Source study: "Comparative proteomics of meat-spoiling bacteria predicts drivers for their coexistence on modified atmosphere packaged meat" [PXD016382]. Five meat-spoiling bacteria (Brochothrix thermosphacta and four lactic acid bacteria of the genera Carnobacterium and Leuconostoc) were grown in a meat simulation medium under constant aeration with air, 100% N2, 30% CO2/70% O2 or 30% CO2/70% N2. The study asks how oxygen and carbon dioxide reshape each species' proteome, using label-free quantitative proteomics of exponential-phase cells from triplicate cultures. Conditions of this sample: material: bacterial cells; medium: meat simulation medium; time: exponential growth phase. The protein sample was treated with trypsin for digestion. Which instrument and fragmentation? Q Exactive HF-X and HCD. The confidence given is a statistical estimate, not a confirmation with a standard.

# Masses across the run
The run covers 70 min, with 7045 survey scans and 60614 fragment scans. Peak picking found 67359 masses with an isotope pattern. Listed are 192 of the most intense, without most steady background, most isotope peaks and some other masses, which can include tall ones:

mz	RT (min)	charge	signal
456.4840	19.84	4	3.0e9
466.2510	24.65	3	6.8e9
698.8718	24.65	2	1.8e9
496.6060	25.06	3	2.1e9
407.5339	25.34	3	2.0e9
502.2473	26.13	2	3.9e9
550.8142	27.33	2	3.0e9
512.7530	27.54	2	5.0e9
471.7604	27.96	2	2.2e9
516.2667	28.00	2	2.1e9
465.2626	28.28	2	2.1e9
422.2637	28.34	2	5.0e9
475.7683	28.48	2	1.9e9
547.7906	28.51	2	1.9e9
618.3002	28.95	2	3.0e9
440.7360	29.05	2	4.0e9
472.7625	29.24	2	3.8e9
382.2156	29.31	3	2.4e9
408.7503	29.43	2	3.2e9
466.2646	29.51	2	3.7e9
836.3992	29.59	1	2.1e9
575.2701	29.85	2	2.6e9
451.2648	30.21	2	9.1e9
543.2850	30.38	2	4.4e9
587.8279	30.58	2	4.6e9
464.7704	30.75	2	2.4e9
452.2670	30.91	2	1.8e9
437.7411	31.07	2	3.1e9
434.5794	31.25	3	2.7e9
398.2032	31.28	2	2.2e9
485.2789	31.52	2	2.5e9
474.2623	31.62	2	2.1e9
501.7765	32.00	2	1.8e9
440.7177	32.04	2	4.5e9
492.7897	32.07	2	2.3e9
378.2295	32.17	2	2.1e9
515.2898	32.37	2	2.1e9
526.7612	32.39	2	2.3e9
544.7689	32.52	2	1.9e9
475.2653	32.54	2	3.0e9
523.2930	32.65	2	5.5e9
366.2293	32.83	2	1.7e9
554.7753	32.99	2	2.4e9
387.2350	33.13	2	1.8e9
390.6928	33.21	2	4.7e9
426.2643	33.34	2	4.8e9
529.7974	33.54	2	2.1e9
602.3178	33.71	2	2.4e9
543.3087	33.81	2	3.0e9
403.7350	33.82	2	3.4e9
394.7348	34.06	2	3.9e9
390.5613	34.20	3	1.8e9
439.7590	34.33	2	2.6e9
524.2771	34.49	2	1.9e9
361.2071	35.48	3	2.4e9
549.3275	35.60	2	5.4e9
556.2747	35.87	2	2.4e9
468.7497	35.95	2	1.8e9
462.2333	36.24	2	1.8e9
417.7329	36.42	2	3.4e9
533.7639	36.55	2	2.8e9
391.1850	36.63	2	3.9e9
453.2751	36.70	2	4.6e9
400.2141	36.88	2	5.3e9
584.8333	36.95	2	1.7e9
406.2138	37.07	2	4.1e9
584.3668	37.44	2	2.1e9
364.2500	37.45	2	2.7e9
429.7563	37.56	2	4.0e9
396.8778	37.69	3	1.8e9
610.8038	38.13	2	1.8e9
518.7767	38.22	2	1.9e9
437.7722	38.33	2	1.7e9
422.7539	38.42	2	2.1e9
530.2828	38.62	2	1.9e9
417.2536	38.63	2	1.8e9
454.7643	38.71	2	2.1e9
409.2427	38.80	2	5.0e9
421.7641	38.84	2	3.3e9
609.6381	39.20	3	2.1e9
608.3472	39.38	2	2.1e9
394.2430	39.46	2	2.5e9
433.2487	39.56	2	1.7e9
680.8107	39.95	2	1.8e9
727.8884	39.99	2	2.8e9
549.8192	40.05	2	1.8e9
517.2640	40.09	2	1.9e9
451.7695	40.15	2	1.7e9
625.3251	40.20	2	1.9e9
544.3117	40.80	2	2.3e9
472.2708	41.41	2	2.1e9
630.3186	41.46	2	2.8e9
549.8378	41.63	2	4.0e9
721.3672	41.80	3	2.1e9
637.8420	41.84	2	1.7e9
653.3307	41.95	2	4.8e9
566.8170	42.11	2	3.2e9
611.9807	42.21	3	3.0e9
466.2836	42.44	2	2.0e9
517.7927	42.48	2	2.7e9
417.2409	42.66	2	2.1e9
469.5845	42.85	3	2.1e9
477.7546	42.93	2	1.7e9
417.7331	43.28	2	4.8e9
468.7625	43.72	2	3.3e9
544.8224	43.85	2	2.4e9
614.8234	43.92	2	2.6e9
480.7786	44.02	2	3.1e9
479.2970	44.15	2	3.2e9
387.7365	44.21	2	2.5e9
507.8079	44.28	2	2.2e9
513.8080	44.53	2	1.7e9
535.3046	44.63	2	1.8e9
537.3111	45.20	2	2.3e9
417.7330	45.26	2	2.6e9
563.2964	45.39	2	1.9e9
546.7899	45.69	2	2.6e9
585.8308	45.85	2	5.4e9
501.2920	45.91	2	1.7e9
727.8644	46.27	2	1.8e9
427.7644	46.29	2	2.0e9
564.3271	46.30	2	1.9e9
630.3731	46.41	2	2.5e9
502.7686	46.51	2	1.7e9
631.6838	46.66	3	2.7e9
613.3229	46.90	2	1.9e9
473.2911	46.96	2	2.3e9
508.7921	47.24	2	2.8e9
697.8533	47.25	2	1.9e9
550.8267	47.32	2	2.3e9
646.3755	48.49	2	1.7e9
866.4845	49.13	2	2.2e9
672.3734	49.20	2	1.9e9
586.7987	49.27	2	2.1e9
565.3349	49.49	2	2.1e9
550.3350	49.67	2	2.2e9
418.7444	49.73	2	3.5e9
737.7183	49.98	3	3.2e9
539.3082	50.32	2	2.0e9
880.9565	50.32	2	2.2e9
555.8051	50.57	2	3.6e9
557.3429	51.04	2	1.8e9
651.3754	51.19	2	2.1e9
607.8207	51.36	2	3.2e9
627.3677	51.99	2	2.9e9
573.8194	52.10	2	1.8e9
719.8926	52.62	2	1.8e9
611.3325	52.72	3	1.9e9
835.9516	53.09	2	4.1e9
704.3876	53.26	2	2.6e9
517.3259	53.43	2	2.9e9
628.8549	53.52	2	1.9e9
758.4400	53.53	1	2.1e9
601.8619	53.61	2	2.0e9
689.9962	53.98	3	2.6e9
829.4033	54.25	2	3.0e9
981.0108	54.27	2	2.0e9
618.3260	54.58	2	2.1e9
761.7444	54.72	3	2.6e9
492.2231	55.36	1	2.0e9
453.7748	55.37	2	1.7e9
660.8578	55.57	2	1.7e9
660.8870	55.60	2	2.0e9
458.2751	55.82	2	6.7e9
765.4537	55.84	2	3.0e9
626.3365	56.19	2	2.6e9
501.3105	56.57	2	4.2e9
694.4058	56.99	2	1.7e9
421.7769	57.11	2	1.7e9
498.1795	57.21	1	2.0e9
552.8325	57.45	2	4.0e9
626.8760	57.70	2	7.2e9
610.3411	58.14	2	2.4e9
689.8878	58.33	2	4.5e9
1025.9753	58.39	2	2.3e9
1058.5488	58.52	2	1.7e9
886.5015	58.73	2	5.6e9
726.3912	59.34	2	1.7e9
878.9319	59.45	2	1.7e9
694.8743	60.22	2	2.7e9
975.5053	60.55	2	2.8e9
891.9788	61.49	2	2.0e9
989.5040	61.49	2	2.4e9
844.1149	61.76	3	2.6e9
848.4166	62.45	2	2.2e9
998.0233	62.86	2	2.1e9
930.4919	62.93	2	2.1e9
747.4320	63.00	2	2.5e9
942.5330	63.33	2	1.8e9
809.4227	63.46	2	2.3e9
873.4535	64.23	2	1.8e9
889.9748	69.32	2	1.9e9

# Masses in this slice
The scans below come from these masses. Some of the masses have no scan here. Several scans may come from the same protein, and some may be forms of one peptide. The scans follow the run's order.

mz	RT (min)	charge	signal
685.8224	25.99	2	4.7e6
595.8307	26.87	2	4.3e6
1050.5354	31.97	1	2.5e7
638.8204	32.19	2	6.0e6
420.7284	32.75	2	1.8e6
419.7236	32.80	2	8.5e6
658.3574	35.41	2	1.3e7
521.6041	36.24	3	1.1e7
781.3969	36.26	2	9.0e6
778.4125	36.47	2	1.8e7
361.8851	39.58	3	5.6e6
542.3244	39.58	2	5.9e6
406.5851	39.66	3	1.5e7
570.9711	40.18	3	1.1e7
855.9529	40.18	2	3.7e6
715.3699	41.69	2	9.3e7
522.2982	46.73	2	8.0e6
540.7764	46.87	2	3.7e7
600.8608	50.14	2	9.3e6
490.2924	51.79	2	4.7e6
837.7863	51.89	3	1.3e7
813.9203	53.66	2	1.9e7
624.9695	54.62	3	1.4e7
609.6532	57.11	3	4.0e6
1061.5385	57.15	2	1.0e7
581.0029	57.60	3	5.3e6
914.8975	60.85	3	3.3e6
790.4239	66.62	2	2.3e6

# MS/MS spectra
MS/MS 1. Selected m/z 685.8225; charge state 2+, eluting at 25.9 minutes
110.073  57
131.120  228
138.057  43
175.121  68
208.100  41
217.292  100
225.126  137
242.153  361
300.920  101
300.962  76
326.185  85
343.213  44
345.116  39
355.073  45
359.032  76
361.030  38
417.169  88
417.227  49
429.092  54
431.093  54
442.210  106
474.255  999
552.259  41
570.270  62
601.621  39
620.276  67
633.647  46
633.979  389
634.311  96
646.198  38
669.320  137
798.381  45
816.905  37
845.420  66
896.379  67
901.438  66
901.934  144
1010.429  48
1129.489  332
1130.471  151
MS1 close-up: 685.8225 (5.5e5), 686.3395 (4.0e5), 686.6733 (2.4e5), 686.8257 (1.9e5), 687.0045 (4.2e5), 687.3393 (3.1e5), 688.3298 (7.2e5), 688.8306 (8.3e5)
Fragment ions:
110.073	H immonium
225.126	b(2)-NH3
242.153	b(2)
442.210	y(4)
552.259	y(5)-H2O
570.270	y(5)
620.276	y(11)-H2O 2+
798.381	y(7)
1129.489	y(10)
Sequence: IQSDEEVQHANT
Confidence: high
From: ABC transporter ATP-binding protein (C122C_1154, A0A9Q3XU06)

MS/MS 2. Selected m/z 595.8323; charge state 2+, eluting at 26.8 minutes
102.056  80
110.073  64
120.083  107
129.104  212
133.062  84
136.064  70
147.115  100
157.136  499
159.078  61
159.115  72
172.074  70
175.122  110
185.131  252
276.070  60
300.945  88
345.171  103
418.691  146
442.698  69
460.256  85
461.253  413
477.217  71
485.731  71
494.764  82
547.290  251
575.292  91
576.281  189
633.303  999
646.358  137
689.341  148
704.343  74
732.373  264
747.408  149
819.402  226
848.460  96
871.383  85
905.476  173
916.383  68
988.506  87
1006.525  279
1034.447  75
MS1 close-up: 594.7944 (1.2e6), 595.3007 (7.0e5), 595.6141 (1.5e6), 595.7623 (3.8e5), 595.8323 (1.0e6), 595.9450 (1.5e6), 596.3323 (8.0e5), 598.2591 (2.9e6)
Fragment ions:
129.104	y(1)-H2O
147.115	y(1)
157.136	a(2)
185.131	b(2)
460.256	y(4)
494.764	y(10)-H2O 2+
547.290	y(5)
646.358	y(6)
747.408	y(7)
848.460	y(8)
905.476	y(9)
988.506	y(10)-H2O
1006.525	y(10)
Sequence: AITGTTVSGQQK
Confidence: very high
From: DUF5590 domain-containing protein (C122C_0541, A0A9Q3SZV0)

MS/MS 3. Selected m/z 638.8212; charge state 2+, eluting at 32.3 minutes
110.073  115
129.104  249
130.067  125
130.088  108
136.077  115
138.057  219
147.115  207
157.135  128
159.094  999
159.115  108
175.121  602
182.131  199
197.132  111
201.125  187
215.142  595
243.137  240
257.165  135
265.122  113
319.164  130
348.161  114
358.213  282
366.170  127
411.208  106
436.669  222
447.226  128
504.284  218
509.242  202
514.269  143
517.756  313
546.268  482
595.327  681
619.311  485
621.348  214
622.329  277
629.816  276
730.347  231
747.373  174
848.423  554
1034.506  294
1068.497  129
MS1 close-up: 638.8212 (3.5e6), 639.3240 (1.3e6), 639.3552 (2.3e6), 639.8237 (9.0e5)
Fragment ions: no ion series assigned
Sequence: unidentified

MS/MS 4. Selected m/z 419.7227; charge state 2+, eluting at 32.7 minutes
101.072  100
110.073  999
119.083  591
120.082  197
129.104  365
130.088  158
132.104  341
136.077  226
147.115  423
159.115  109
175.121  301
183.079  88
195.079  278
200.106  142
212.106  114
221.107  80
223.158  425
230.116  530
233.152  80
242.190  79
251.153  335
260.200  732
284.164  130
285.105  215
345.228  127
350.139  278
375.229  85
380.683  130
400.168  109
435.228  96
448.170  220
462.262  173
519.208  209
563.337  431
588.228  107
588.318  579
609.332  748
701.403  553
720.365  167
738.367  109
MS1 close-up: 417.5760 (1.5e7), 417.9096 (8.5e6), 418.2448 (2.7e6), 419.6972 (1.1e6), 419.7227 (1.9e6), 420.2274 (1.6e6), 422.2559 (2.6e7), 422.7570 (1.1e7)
Fragment ions:
101.072	Q immonium
120.082	F immonium
129.104	y(1)-H2O
130.088	y(1)-NH3
147.115	y(1)
212.106	b(2)-H2O
230.116	b(2)
242.190	y(2)-H2O
260.200	y(2)
350.139	internal-FSD
375.229	y(3)
462.262	y(4)
609.332	y(5)
720.365	y(6)-NH3
Sequence: TQFSDIK
Confidence: very high
From: Beta-phosphoglucomutase (C122C_0560, A0ABP2B5B3)

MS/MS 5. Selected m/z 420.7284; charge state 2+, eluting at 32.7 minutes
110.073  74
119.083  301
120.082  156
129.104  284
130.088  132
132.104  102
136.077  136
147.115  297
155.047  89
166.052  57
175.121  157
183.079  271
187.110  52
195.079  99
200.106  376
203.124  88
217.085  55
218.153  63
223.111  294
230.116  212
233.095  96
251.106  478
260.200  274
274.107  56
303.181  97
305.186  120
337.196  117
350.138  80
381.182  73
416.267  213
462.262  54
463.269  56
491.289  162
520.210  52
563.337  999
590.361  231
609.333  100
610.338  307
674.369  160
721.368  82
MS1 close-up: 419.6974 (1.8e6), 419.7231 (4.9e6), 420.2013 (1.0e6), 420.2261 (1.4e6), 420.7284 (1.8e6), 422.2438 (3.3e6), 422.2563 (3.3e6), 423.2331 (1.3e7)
Fragment ions:
120.082	F immonium
129.104	y(1)-H2O
130.088	y(1)-NH3
147.115	y(1)
230.116	b(2)
260.200	y(2)
462.262	y(4)
609.333	y(5)
610.338	y(5) isotope
Sequence: TQFSDIK selected as M+2
Confidence: high
From: Beta-phosphoglucomutase (C122C_0560, A0ABP2B5B3)

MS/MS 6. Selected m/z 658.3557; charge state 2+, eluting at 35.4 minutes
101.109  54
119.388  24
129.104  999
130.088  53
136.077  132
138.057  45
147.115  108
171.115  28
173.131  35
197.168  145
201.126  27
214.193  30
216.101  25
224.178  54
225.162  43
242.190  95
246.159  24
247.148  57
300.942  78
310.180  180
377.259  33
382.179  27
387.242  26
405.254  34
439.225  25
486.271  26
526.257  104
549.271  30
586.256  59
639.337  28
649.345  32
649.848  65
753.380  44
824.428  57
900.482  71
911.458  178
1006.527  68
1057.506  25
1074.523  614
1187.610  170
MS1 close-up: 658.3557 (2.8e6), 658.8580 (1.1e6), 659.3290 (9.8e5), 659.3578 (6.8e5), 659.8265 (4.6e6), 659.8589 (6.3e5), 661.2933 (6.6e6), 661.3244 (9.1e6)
Fragment ions:
101.109	a(1)
129.104	y(1)-H2O
130.088	y(1)-NH3
136.077	Y immonium
147.115	y(1)
173.131	internal-IS-CO
201.126	internal-IS
214.193	a(2)
224.178	b(2)-H2O
225.162	b(2)-NH3
242.190	b(2)
310.180	y(2)
377.259	a(3)
387.242	b(3)-H2O
405.254	b(3)
439.225	y(3)
526.257	y(4)
639.337	y(5)
649.345	prec-H2O 2+
649.848	prec-NH3 2+
753.380	y(6)
824.428	y(7)
911.458	y(8)
1006.527	b(9)
1057.506	y(9)-NH3
1074.523	y(9)
1187.610	y(10)
Sequence: KIYSANISEYK
Confidence: very high
From: DUF5590 domain-containing protein (C122C_0541, A0A9Q3SZV0)

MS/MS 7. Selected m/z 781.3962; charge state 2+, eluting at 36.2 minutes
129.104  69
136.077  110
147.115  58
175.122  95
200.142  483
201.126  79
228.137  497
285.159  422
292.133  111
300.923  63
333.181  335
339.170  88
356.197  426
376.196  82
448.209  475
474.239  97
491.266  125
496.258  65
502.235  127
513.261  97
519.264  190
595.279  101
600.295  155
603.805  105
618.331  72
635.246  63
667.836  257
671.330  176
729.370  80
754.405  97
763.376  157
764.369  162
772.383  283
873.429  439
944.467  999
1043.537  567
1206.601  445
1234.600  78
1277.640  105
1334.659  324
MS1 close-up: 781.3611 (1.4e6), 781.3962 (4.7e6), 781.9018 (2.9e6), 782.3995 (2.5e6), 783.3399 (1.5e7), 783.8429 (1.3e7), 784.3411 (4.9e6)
Fragment ions:
136.077	Y immonium
175.122	y(1)
200.142	a(2)
228.137	b(2)
285.159	b(3)
292.133	internal-GAY
339.170	b(4)-NH3
356.197	b(4)
376.196	y(3)
491.266	a(5)
502.235	b(5)-NH3
513.261	y(4)
519.264	b(5)
600.295	y(5)
603.805	y(11) 2+
618.331	b(6)
667.836	y(13) 2+
671.330	y(6)
772.383	y(7)
873.429	y(8)
944.467	y(9)
1043.537	y(10)
1206.601	y(11)
1277.640	y(12)
1334.659	y(13)
Sequence: NLGAYVATTASHSNR
Confidence: high
From: Bifunctional protein: zinc-containing alcohol dehydrogenase quinone oxidoreductase ( NADPH:quinone reductase) Similar to arginate lyase (C122C_1663, A0ABP2BDY8)

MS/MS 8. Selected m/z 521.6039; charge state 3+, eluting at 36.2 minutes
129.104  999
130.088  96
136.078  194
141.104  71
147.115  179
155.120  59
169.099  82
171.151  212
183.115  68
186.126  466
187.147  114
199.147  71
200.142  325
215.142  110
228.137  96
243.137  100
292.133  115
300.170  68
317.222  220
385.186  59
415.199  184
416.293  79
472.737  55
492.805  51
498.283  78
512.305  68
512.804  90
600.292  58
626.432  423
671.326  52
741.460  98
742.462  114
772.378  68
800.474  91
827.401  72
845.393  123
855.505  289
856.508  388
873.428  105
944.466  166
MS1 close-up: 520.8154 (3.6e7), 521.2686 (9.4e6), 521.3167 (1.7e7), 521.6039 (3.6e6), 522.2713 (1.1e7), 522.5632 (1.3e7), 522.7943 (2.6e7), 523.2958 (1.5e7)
Fragment ions:
136.078	Y immonium
200.142	a(2)
228.137	b(2)
292.133	y(5)-NH3 2+
472.737	y(9) 2+
600.292	y(5)
671.326	y(6)
772.378	y(7)
873.428	y(8)
944.466	y(9)
Sequence: NLGAYVATTASHSNR selected as M+1
Confidence: high
From: Bifunctional protein: zinc-containing alcohol dehydrogenase quinone oxidoreductase ( NADPH:quinone reductase) Similar to arginate lyase (C122C_1663, A0ABP2BDY8)

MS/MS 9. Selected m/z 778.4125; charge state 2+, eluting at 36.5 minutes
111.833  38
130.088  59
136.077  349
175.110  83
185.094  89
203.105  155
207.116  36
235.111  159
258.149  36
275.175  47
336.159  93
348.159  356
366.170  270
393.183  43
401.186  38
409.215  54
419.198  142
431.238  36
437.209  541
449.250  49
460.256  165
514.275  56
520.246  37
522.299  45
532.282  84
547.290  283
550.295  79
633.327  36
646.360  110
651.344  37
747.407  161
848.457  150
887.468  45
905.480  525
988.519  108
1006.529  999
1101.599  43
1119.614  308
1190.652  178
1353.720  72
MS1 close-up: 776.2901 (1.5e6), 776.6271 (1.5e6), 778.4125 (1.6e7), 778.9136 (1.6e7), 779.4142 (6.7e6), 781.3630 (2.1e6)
Against scan 2, the neutral mass is about 365.16 Da heavier. The peaks in common include that scan's y(4), y(5), y(6), y(7), y(8), y(9) and y(10). Shifted by that mass: scan 2's b(2) to 550.295 (b(5) here).
Fragment ions:
130.088	y(1)-NH3
136.077	Y immonium
175.110	a(2)
185.094	b(2)-H2O
203.105	b(2)
207.116	internal-YA-CO
235.111	internal-YA
258.149	y(2)-NH3
275.175	y(2)
336.159	internal-TYA
348.159	b(3)-H2O
366.170	b(3)
401.186	internal-SGQQ
409.215	a(4)
419.198	b(4)-H2O
437.209	b(4)
460.256	y(4)
522.299	a(5)
532.282	b(5)-H2O
547.290	y(5)
550.295	b(5)
633.327	b(6)-H2O
646.360	y(6)
651.344	b(6)
747.407	y(7)
848.457	y(8)
887.468	y(9)-H2O
905.480	y(9)
988.519	y(10)-H2O
1006.529	y(10)
1101.599	y(11)-H2O
1119.614	y(11)
1190.652	y(12)
1353.720	y(13)
Sequence: TTYAITGTTVSGQQK
Confidence: very high
From: DUF5590 domain-containing protein (C122C_0541, A0A9Q3SZV0)

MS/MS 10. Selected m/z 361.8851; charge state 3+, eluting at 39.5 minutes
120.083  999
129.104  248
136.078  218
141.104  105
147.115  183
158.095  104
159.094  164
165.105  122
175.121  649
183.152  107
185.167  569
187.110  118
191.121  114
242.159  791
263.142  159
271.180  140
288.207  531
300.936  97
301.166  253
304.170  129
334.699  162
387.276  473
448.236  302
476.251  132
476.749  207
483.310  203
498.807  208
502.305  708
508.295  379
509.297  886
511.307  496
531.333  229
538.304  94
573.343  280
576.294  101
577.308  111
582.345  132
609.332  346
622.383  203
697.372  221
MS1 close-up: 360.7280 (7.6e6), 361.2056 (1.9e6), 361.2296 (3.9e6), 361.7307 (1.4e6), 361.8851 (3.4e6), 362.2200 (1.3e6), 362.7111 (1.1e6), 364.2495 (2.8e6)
Fragment ions:
158.095	y(1)-NH3
175.121	y(1)
271.180	y(2)-NH3
288.207	y(2)
301.166	b(3)
387.276	y(3)
483.310	a(5)
498.807	y(9) 2+
502.305	y(4)
511.307	b(5)
573.343	y(5)
582.345	b(6)
697.372	b(7)
Sequence: SGRPLADVLR
Confidence: very high
From: Transcriptional regulator (C122C_1665, A0ABM9V883)

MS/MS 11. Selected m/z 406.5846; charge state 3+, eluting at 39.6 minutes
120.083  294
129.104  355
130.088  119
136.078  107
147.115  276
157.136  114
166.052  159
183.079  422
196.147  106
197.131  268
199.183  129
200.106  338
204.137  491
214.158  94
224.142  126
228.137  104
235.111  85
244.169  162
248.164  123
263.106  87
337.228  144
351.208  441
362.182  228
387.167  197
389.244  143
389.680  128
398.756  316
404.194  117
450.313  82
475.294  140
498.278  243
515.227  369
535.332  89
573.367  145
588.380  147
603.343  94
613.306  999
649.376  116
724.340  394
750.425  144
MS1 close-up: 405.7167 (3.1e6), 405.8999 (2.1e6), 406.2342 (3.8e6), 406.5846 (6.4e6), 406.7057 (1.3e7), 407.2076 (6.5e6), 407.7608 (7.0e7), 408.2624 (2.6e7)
Fragment ions:
129.104	y(1)-H2O
130.088	y(1)-NH3
136.078	Y immonium
147.115	y(1)
214.158	a(2)
224.142	b(2)-H2O
244.169	y(2)
337.228	b(3)-H2O
450.313	b(4)-H2O
535.332	y(4)
649.376	y(5)
750.425	y(6)
Sequence: QLILTNYKPK
Confidence: very high
From: DUF5590 domain-containing protein (C122C_0541, A0A9Q3SZV0)
Likely also present: RDDQIINLTK (3+, m/z 405.90): y(2) 248.164, b(3) 387.167, y(4) 475.294, b(4) 515.227, y(5) 588.380

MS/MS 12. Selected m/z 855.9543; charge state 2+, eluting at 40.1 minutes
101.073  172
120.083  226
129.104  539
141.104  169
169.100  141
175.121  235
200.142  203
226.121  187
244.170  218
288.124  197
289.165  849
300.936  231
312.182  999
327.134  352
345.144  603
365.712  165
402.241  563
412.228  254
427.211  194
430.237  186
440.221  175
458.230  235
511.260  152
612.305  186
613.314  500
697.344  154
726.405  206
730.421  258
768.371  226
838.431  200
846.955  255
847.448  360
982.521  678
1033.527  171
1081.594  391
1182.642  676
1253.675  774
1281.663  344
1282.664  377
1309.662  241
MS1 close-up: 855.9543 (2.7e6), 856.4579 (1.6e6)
Fragment ions:
101.073	Q immonium
175.121	y(1)
312.182	y(2)
327.134	b(3)-H2O
345.144	b(3)
427.211	y(3)
430.237	a(4)
440.221	b(4)-H2O
458.230	b(4)
511.260	b(5)-H2O
612.305	b(6)-H2O
613.314	y(5)
726.405	y(6)
846.955	prec-H2O 2+
847.448	prec-NH3 2+
982.521	y(8)
1081.594	y(9)
1182.642	y(10)
1253.675	y(11)
Sequence: ETNIATVQQISVDHR
Confidence: very high
From: DUF5590 domain-containing protein (C122C_0541, A0A9Q3SZV0)

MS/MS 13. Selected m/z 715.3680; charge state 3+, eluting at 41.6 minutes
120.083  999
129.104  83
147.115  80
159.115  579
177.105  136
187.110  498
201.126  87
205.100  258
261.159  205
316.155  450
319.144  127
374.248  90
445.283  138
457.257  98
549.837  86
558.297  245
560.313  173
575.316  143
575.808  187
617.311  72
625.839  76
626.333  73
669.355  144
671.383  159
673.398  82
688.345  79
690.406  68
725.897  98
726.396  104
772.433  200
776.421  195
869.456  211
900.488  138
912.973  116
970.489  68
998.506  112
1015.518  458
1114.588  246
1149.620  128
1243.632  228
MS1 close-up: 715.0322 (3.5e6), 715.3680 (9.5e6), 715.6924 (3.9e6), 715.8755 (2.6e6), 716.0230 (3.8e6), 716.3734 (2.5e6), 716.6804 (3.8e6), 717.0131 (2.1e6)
Fragment ions:
147.115	y(1)
Sequence: IINASGPWVDDLRELDDSK selected as M+1
Confidence: very low
Also possible: IIN(deam)ASGPWVDDLRELDDSK - very low
The 1 Da shift has two readings: isotope or deamidation.
From: Alpha-glycerophosphate oxidase (RAK27_15370, A0AAW9JXK7, Carnobacterium maltaromaticum), if the peptide is right

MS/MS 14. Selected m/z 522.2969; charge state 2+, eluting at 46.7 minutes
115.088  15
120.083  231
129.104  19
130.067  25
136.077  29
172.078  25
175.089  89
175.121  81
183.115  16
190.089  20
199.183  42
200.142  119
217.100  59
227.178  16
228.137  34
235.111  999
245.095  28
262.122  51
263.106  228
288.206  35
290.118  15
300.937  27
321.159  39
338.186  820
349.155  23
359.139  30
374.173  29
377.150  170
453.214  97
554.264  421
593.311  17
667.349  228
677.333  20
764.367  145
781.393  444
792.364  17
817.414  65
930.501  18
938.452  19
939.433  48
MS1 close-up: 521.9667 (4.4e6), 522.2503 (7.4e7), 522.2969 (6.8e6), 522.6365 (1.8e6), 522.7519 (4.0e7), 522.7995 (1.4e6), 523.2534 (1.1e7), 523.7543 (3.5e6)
Fragment ions:
175.121	y(1)
199.183	a(2)
227.178	b(2)
288.206	y(2)
817.414	y(7)
930.501	y(8)
Sequence: ILGEIDDIR
Confidence: low
From: Transcriptional regulator (C122C_1665, A0ABM9V883), if the peptide is right
Likely also present: DFNITDYR (2+, m/z 522.25): b(2) 263.106, y(2) 338.186, b(3) 377.150, y(3) 453.214, y(4) 554.264, y(5) 667.349, y(6) 781.393

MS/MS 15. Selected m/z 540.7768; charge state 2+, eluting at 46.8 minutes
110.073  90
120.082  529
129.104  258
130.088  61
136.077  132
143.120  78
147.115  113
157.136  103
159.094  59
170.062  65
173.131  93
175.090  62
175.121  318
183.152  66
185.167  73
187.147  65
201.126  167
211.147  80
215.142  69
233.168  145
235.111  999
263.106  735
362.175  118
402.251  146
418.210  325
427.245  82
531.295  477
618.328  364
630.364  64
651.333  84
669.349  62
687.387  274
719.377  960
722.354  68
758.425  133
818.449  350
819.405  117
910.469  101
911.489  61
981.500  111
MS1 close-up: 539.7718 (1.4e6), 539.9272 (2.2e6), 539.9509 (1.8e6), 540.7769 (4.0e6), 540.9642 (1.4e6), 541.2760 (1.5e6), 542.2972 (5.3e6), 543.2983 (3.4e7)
Fragment ions:
120.082	F immonium
173.131	internal-VT-CO
175.121	y(1)
201.126	internal-VT
235.111	a(2)
263.106	b(2)
362.175	b(3)
418.210	y(4)
531.295	y(5)
618.328	y(6)
719.377	y(7)
818.449	y(8)
Sequence: DFVTSLGADR
Confidence: very high
From: Bifunctional protein: zinc-containing alcohol dehydrogenase quinone oxidoreductase ( NADPH:quinone reductase) Similar to arginate lyase (C122C_1663, A0ABP2BDY8)

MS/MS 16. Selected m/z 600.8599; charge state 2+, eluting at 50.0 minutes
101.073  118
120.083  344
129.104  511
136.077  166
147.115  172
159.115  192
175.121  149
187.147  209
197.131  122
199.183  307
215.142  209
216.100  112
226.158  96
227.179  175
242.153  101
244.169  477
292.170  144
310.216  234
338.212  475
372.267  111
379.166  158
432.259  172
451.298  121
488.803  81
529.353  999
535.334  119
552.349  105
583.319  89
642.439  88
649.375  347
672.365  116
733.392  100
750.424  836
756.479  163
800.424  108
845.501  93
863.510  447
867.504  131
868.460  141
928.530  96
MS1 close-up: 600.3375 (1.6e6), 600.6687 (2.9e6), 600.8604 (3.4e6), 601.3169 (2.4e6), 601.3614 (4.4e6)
Compared with scan 11, this peptide measures about 17.03 Da lighter. The peaks in common include scan 11's y(1), y(2), y(4), y(5) and y(6).
Fragment ions:
101.073	Q immonium
129.104	y(1)-H2O
136.077	Y immonium
147.115	y(1)
187.147	internal-LT-CO
197.131	a(2)
199.183	internal-LI-CO
215.142	internal-LT
216.100	internal-TN
226.158	y(2)-H2O
227.179	internal-LI
244.169	y(2)
292.170	internal-YK
310.216	a(3)
338.212	b(3)
372.267	y(3)
379.166	internal-TNY
432.259	y(7) 2+
451.298	b(4)
488.803	y(8) 2+
535.334	y(4)
552.349	b(5)
649.375	y(5)
733.392	y(6)-NH3
750.424	y(6)
845.501	y(7)-H2O
863.510	y(7)
Sequence: (pyro)-QLILTNYKPK
Confidence: very high
From: DUF5590 domain-containing protein (C122C_0541, A0A9Q3SZV0)
Likely also present: KTLEEAQAGDNIGALLR (3+, m/z 600.34): y(1) 175.121, y(5) 529.353, y(6) 642.439, b(6) 672.365, y(7) 756.479, b(7) 800.424, y(9) 928.530

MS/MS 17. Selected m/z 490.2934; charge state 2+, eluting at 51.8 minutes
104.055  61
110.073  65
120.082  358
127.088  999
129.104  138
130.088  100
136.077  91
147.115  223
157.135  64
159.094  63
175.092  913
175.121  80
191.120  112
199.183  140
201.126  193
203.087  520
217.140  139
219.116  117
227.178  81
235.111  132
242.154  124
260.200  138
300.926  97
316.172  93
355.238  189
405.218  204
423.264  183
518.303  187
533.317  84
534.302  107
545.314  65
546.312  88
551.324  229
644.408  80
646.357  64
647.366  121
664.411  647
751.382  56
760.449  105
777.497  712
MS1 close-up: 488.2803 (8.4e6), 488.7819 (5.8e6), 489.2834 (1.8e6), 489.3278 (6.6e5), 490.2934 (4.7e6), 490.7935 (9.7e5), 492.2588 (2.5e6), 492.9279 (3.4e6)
Fragment ions:
104.055	M immonium
120.082	F immonium
129.104	y(1)-H2O
130.088	y(1)-NH3
147.115	y(1)
175.092	a(2)
203.087	b(2)
260.200	y(2)
316.172	b(3)
405.218	internal-FEK
518.303	internal-IFEK
664.411	y(5)
777.497	y(6)
Sequence: AMIFEKLK
Confidence: low
From: Type 2 lantipeptide synthetase LanM (CNY62_11985, A0A1D2KZQ3, Brochothrix thermosphacta), if the peptide is right

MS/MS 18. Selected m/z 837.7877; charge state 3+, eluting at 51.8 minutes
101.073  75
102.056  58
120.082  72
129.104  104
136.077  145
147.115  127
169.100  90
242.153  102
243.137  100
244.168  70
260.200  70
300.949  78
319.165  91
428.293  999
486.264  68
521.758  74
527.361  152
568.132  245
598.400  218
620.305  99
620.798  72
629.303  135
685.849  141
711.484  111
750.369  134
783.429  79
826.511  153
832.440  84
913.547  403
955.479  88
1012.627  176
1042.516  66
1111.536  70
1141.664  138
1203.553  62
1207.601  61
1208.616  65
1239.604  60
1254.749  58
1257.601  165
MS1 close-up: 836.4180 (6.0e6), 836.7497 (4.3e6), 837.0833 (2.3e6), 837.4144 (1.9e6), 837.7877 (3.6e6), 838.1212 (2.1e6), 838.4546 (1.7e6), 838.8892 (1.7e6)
Fragment ions:
101.073	Q immonium
102.056	E immonium
129.104	y(1)-H2O
136.077	Y immonium
147.115	y(1)
169.100	internal-PA
242.153	b(3)
243.137	internal-LE
260.200	y(2)
428.293	y(4)
521.758	b(10) 2+
527.361	y(5)
598.400	y(6)
620.305	b(12)-H2O 2+
620.798	b(12)-NH3 2+
629.303	b(12) 2+
685.849	b(13) 2+
711.484	y(7)
750.369	b(14) 2+
783.429	b(7)
826.511	y(8)
913.547	y(9)
955.479	b(9)
1012.627	y(10)
1042.516	b(10)
1111.536	b(11)-H2O
1141.664	y(11)
1239.604	b(12)-H2O
1254.749	y(12)
1257.601	b(12)
Sequence: AAVIHQYGDSSQLEVSDIAVPAIK
Confidence: very high
From: Bifunctional protein: zinc-containing alcohol dehydrogenase quinone oxidoreductase ( NADPH:quinone reductase) Similar to arginate lyase (C122C_1663, A0ABP2BDY8)

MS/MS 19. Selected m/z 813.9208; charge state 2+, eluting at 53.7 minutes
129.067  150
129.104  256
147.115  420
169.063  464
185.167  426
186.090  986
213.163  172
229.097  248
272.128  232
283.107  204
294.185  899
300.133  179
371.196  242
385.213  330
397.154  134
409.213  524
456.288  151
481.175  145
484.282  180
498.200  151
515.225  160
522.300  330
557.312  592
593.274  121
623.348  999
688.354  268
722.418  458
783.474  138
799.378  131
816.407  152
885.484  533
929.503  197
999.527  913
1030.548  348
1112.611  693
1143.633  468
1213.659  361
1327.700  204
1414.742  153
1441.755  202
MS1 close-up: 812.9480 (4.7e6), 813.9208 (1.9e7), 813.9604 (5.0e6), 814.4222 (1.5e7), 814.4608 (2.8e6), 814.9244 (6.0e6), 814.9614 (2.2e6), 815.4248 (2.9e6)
Fragment ions:
129.104	y(1)-H2O
147.115	y(1)
169.063	b(2)-NH3
186.090	b(2)
229.097	internal-NN
283.107	b(3)-NH3
294.185	y(2)
300.133	b(3)
397.154	b(4)-NH3
409.213	y(3)
498.200	b(5)-NH3
515.225	b(5)
522.300	y(4)
623.348	y(5)
722.418	y(6)
885.484	y(7)
999.527	y(8)
1112.611	y(9)
1213.659	y(10)
1327.700	y(11)
1441.755	y(12)
Sequence: GQNNTLNYVTLDFK
Confidence: very high
From: DUF5590 domain-containing protein (C122C_0541, A0A9Q3SZV0)

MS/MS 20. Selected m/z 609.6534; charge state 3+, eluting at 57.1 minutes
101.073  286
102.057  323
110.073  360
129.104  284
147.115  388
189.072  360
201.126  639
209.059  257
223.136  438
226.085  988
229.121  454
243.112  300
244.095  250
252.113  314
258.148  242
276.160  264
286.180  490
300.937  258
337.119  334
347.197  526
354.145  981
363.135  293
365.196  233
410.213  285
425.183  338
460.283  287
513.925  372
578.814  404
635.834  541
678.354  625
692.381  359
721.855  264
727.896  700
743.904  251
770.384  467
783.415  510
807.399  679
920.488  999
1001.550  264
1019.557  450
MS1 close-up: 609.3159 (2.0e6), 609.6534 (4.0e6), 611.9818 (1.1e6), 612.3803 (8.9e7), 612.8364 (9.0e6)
Fragment ions:
101.073	Q immonium
102.057	a(1)
110.073	H immonium
129.104	y(1)-H2O
147.115	y(1)
226.085	b(2)-H2O
243.112	internal-NQ
244.095	b(2)
252.113	internal-NH
258.148	y(2)-H2O
276.160	y(2)
347.197	y(3)
354.145	b(3)-H2O
365.196	internal-LNH
425.183	b(4)-H2O
460.283	y(4)
578.814	y(10) 2+
635.834	y(11) 2+
678.354	y(6)
692.381	y(12) 2+
727.896	y(13) 2+
783.415	y(14)-NH3 2+
807.399	y(7)
920.488	y(8)
1001.550	y(9)-H2O
1019.557	y(9)
Sequence: ENQALNHVLESMLAEK selected as M+1
Confidence: very high
From: Transcriptional regulator (C122C_1665, A0ABM9V883)

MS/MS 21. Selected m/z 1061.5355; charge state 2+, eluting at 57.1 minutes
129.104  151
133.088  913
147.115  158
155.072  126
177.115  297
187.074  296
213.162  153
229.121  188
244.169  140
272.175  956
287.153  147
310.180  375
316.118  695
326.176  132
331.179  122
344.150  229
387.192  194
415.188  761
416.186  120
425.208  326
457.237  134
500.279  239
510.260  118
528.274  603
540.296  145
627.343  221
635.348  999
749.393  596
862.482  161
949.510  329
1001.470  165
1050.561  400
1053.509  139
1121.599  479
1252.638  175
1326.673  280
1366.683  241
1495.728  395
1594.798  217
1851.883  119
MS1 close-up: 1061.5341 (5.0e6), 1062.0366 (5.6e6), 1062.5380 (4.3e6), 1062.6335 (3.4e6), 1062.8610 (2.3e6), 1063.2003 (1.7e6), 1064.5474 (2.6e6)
Fragment ions:
129.104	y(1)-H2O
147.115	y(1)
187.074	b(2)
213.162	internal-VL
229.121	internal-EV
310.180	y(2)
316.118	b(3)
326.176	internal-PID
344.150	internal-DEV
387.192	a(4)
415.188	b(4)
425.208	y(3)
457.237	internal-DEVL
500.279	a(5)
510.260	b(5)-H2O
528.274	b(5)
627.343	b(6)
635.348	y(5)
749.393	y(6)
862.482	y(7)
949.510	y(8)
1001.470	b(9)
1050.561	y(9)
1121.599	y(10)
1252.638	y(11)
1366.683	y(12)
1495.728	y(13)
1594.798	y(14)
Sequence: ADEVLVENMATSINPIDYK
Confidence: very high
From: Bifunctional protein: zinc-containing alcohol dehydrogenase quinone oxidoreductase ( NADPH:quinone reductase) Similar to arginate lyase (C122C_1663, A0ABP2BDY8)

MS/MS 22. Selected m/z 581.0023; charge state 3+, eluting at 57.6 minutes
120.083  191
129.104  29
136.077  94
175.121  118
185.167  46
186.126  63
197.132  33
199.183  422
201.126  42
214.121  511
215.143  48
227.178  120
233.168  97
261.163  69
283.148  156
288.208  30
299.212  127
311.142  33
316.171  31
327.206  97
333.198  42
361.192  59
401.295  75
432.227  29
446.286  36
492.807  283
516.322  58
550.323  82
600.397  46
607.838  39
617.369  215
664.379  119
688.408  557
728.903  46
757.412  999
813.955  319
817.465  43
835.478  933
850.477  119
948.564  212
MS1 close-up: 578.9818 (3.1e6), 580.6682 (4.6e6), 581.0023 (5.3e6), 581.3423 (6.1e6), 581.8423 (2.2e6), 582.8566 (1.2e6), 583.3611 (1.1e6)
Fragment ions:
175.121	y(1)
199.183	a(2)
227.178	b(2)
492.807	y(8) 2+
550.323	y(9) 2+
600.397	y(5)
607.838	y(10) 2+
664.379	y(11) 2+
728.903	y(12) 2+
757.412	y(13) 2+
813.955	y(14) 2+
Sequence: ILGEIDDIRDALLQR selected as M+1
Confidence: very high
From: Transcriptional regulator (C122C_1665, A0ABM9V883)

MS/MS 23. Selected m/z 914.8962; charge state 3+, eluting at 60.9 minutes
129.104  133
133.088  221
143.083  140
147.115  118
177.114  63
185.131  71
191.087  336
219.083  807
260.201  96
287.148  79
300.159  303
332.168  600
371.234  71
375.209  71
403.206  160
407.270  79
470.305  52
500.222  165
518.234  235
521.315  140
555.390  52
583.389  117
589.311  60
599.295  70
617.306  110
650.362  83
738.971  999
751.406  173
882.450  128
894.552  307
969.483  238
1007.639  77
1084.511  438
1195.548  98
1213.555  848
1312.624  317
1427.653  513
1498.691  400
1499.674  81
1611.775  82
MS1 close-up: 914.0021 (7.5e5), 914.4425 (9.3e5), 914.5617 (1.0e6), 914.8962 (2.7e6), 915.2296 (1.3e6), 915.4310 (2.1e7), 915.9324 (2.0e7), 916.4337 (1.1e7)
Fragment ions: no ion series assigned
Sequence: no confident match

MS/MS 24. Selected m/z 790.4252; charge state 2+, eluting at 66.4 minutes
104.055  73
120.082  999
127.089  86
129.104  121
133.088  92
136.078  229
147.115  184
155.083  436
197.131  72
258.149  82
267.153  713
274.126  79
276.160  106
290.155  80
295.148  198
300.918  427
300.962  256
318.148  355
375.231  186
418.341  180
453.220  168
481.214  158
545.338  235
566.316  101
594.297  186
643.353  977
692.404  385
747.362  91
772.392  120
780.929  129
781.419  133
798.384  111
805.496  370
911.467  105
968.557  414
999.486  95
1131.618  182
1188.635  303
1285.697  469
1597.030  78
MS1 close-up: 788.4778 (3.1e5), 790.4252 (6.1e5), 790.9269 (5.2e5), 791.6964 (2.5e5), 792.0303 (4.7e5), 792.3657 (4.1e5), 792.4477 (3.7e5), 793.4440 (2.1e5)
Fragment ions:
120.082	F immonium
127.089	internal-PG-CO
129.104	y(1)-H2O
136.078	Y immonium
147.115	y(1)
155.083	internal-PG
258.149	y(2)-H2O
267.153	a(2)
276.160	y(2)
295.148	b(2)
318.148	internal-PGY
375.231	y(3)
481.214	internal-PGYY
545.338	y(5)
566.316	y(9) 2+
594.297	internal-PGYYL
643.353	y(11) 2+
692.404	y(6)
781.419	prec-H2O 2+
805.496	y(7)
968.557	y(8)
1131.618	y(9)
1188.635	y(10)
1285.697	y(11)
Sequence: FFPGYYLFGIVEK
Confidence: very high
From: Lantibiotic ABC transporter permease (C122C_0053, A0ABP2B620)

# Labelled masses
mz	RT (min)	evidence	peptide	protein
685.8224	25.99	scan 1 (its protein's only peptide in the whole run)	IQSDEEVQHANT	ABC transporter ATP-binding protein (A0A9Q3XU06) (rests on one peptide)
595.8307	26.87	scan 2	AITGTTVSGQQK	DUF5590 domain-containing protein (A0A9Q3SZV0)
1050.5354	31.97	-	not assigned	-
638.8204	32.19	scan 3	not assigned	-
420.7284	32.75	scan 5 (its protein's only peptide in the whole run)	TQFSDIK selected as M+2	Beta-phosphoglucomutase (A0ABP2B5B3) (rests on one peptide)
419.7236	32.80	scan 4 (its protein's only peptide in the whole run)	TQFSDIK	Beta-phosphoglucomutase (A0ABP2B5B3) (rests on one peptide)
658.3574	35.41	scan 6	KIYSANISEYK	DUF5590 domain-containing protein (A0A9Q3SZV0)
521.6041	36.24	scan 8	NLGAYVATTASHSNR selected as M+1	Bifunctional protein: zinc-containing alcohol dehydrogenase quinone oxidoreductase ( NADPH:quinone reductase) Similar to arginate lyase (A0ABP2BDY8)
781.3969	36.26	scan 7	NLGAYVATTASHSNR	Bifunctional protein: zinc-containing alcohol dehydrogenase quinone oxidoreductase ( NADPH:quinone reductase) Similar to arginate lyase (A0ABP2BDY8)
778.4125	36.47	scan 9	TTYAITGTTVSGQQK	DUF5590 domain-containing protein (A0A9Q3SZV0)
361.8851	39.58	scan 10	SGRPLADVLR	Transcriptional regulator (A0ABM9V883)
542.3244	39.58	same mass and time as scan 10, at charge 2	SGRPLADVLR	Transcriptional regulator (A0ABM9V883)
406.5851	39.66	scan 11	QLILTNYKPK	DUF5590 domain-containing protein (A0A9Q3SZV0)
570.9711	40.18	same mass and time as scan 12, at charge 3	ETNIATVQQISVDHR	DUF5590 domain-containing protein (A0A9Q3SZV0)
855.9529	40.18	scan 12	ETNIATVQQISVDHR	DUF5590 domain-containing protein (A0A9Q3SZV0)
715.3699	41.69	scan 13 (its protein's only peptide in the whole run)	IINASGPWVDDLRELDDSK selected as M+1 (only a guess)	Alpha-glycerophosphate oxidase (A0AAW9JXK7), if the peptide is right (rests on one peptide)
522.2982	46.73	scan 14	ILGEIDDIR (uncertain)	Transcriptional regulator (A0ABM9V883), if the peptide is right
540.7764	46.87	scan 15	DFVTSLGADR	Bifunctional protein: zinc-containing alcohol dehydrogenase quinone oxidoreductase ( NADPH:quinone reductase) Similar to arginate lyase (A0ABP2BDY8)
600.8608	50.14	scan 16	(pyro)-QLILTNYKPK	DUF5590 domain-containing protein (A0A9Q3SZV0)
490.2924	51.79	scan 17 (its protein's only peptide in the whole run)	AMIFEKLK (uncertain)	Type 2 lantipeptide synthetase LanM (A0A1D2KZQ3), if the peptide is right (rests on one peptide)
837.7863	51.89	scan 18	AAVIHQYGDSSQLEVSDIAVPAIK	Bifunctional protein: zinc-containing alcohol dehydrogenase quinone oxidoreductase ( NADPH:quinone reductase) Similar to arginate lyase (A0ABP2BDY8)
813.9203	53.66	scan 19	GQNNTLNYVTLDFK	DUF5590 domain-containing protein (A0A9Q3SZV0)
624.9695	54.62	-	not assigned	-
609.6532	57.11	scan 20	ENQALNHVLESMLAEK selected as M+1	Transcriptional regulator (A0ABM9V883)
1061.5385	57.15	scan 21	ADEVLVENMATSINPIDYK	Bifunctional protein: zinc-containing alcohol dehydrogenase quinone oxidoreductase ( NADPH:quinone reductase) Similar to arginate lyase (A0ABP2BDY8)
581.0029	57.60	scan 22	ILGEIDDIRDALLQR selected as M+1	Transcriptional regulator (A0ABM9V883)
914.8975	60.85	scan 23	not assigned	-
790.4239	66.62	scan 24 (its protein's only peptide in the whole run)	FFPGYYLFGIVEK	Lantibiotic ABC transporter permease (A0ABP2B620) (rests on one peptide)

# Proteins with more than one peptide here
- Scans 2, 6, 9, 11, 12, 16 and 19: 6 peptides of DUF5590 domain-containing protein (C122C_0541, A0A9Q3SZV0). These scans cover residues 64-78, 81-95, 122-142 and 153-166 of its 177 residues.
- Scans 7, 8, 15, 18 and 21: 4 peptides of Bifunctional protein: zinc-containing alcohol dehydrogenase quinone oxidoreductase ( NADPH:quinone reductase) Similar to arginate lyase (C122C_1663, A0ABP2BDY8). These scans cover residues 3-45 and 169-193 of its 318 residues.
- Scans 10, 20 and 22: 3 peptides of Transcriptional regulator (C122C_1665, A0ABM9V883). These scans cover residues 108-148 of its 151 residues. Scan 14 may belong here too.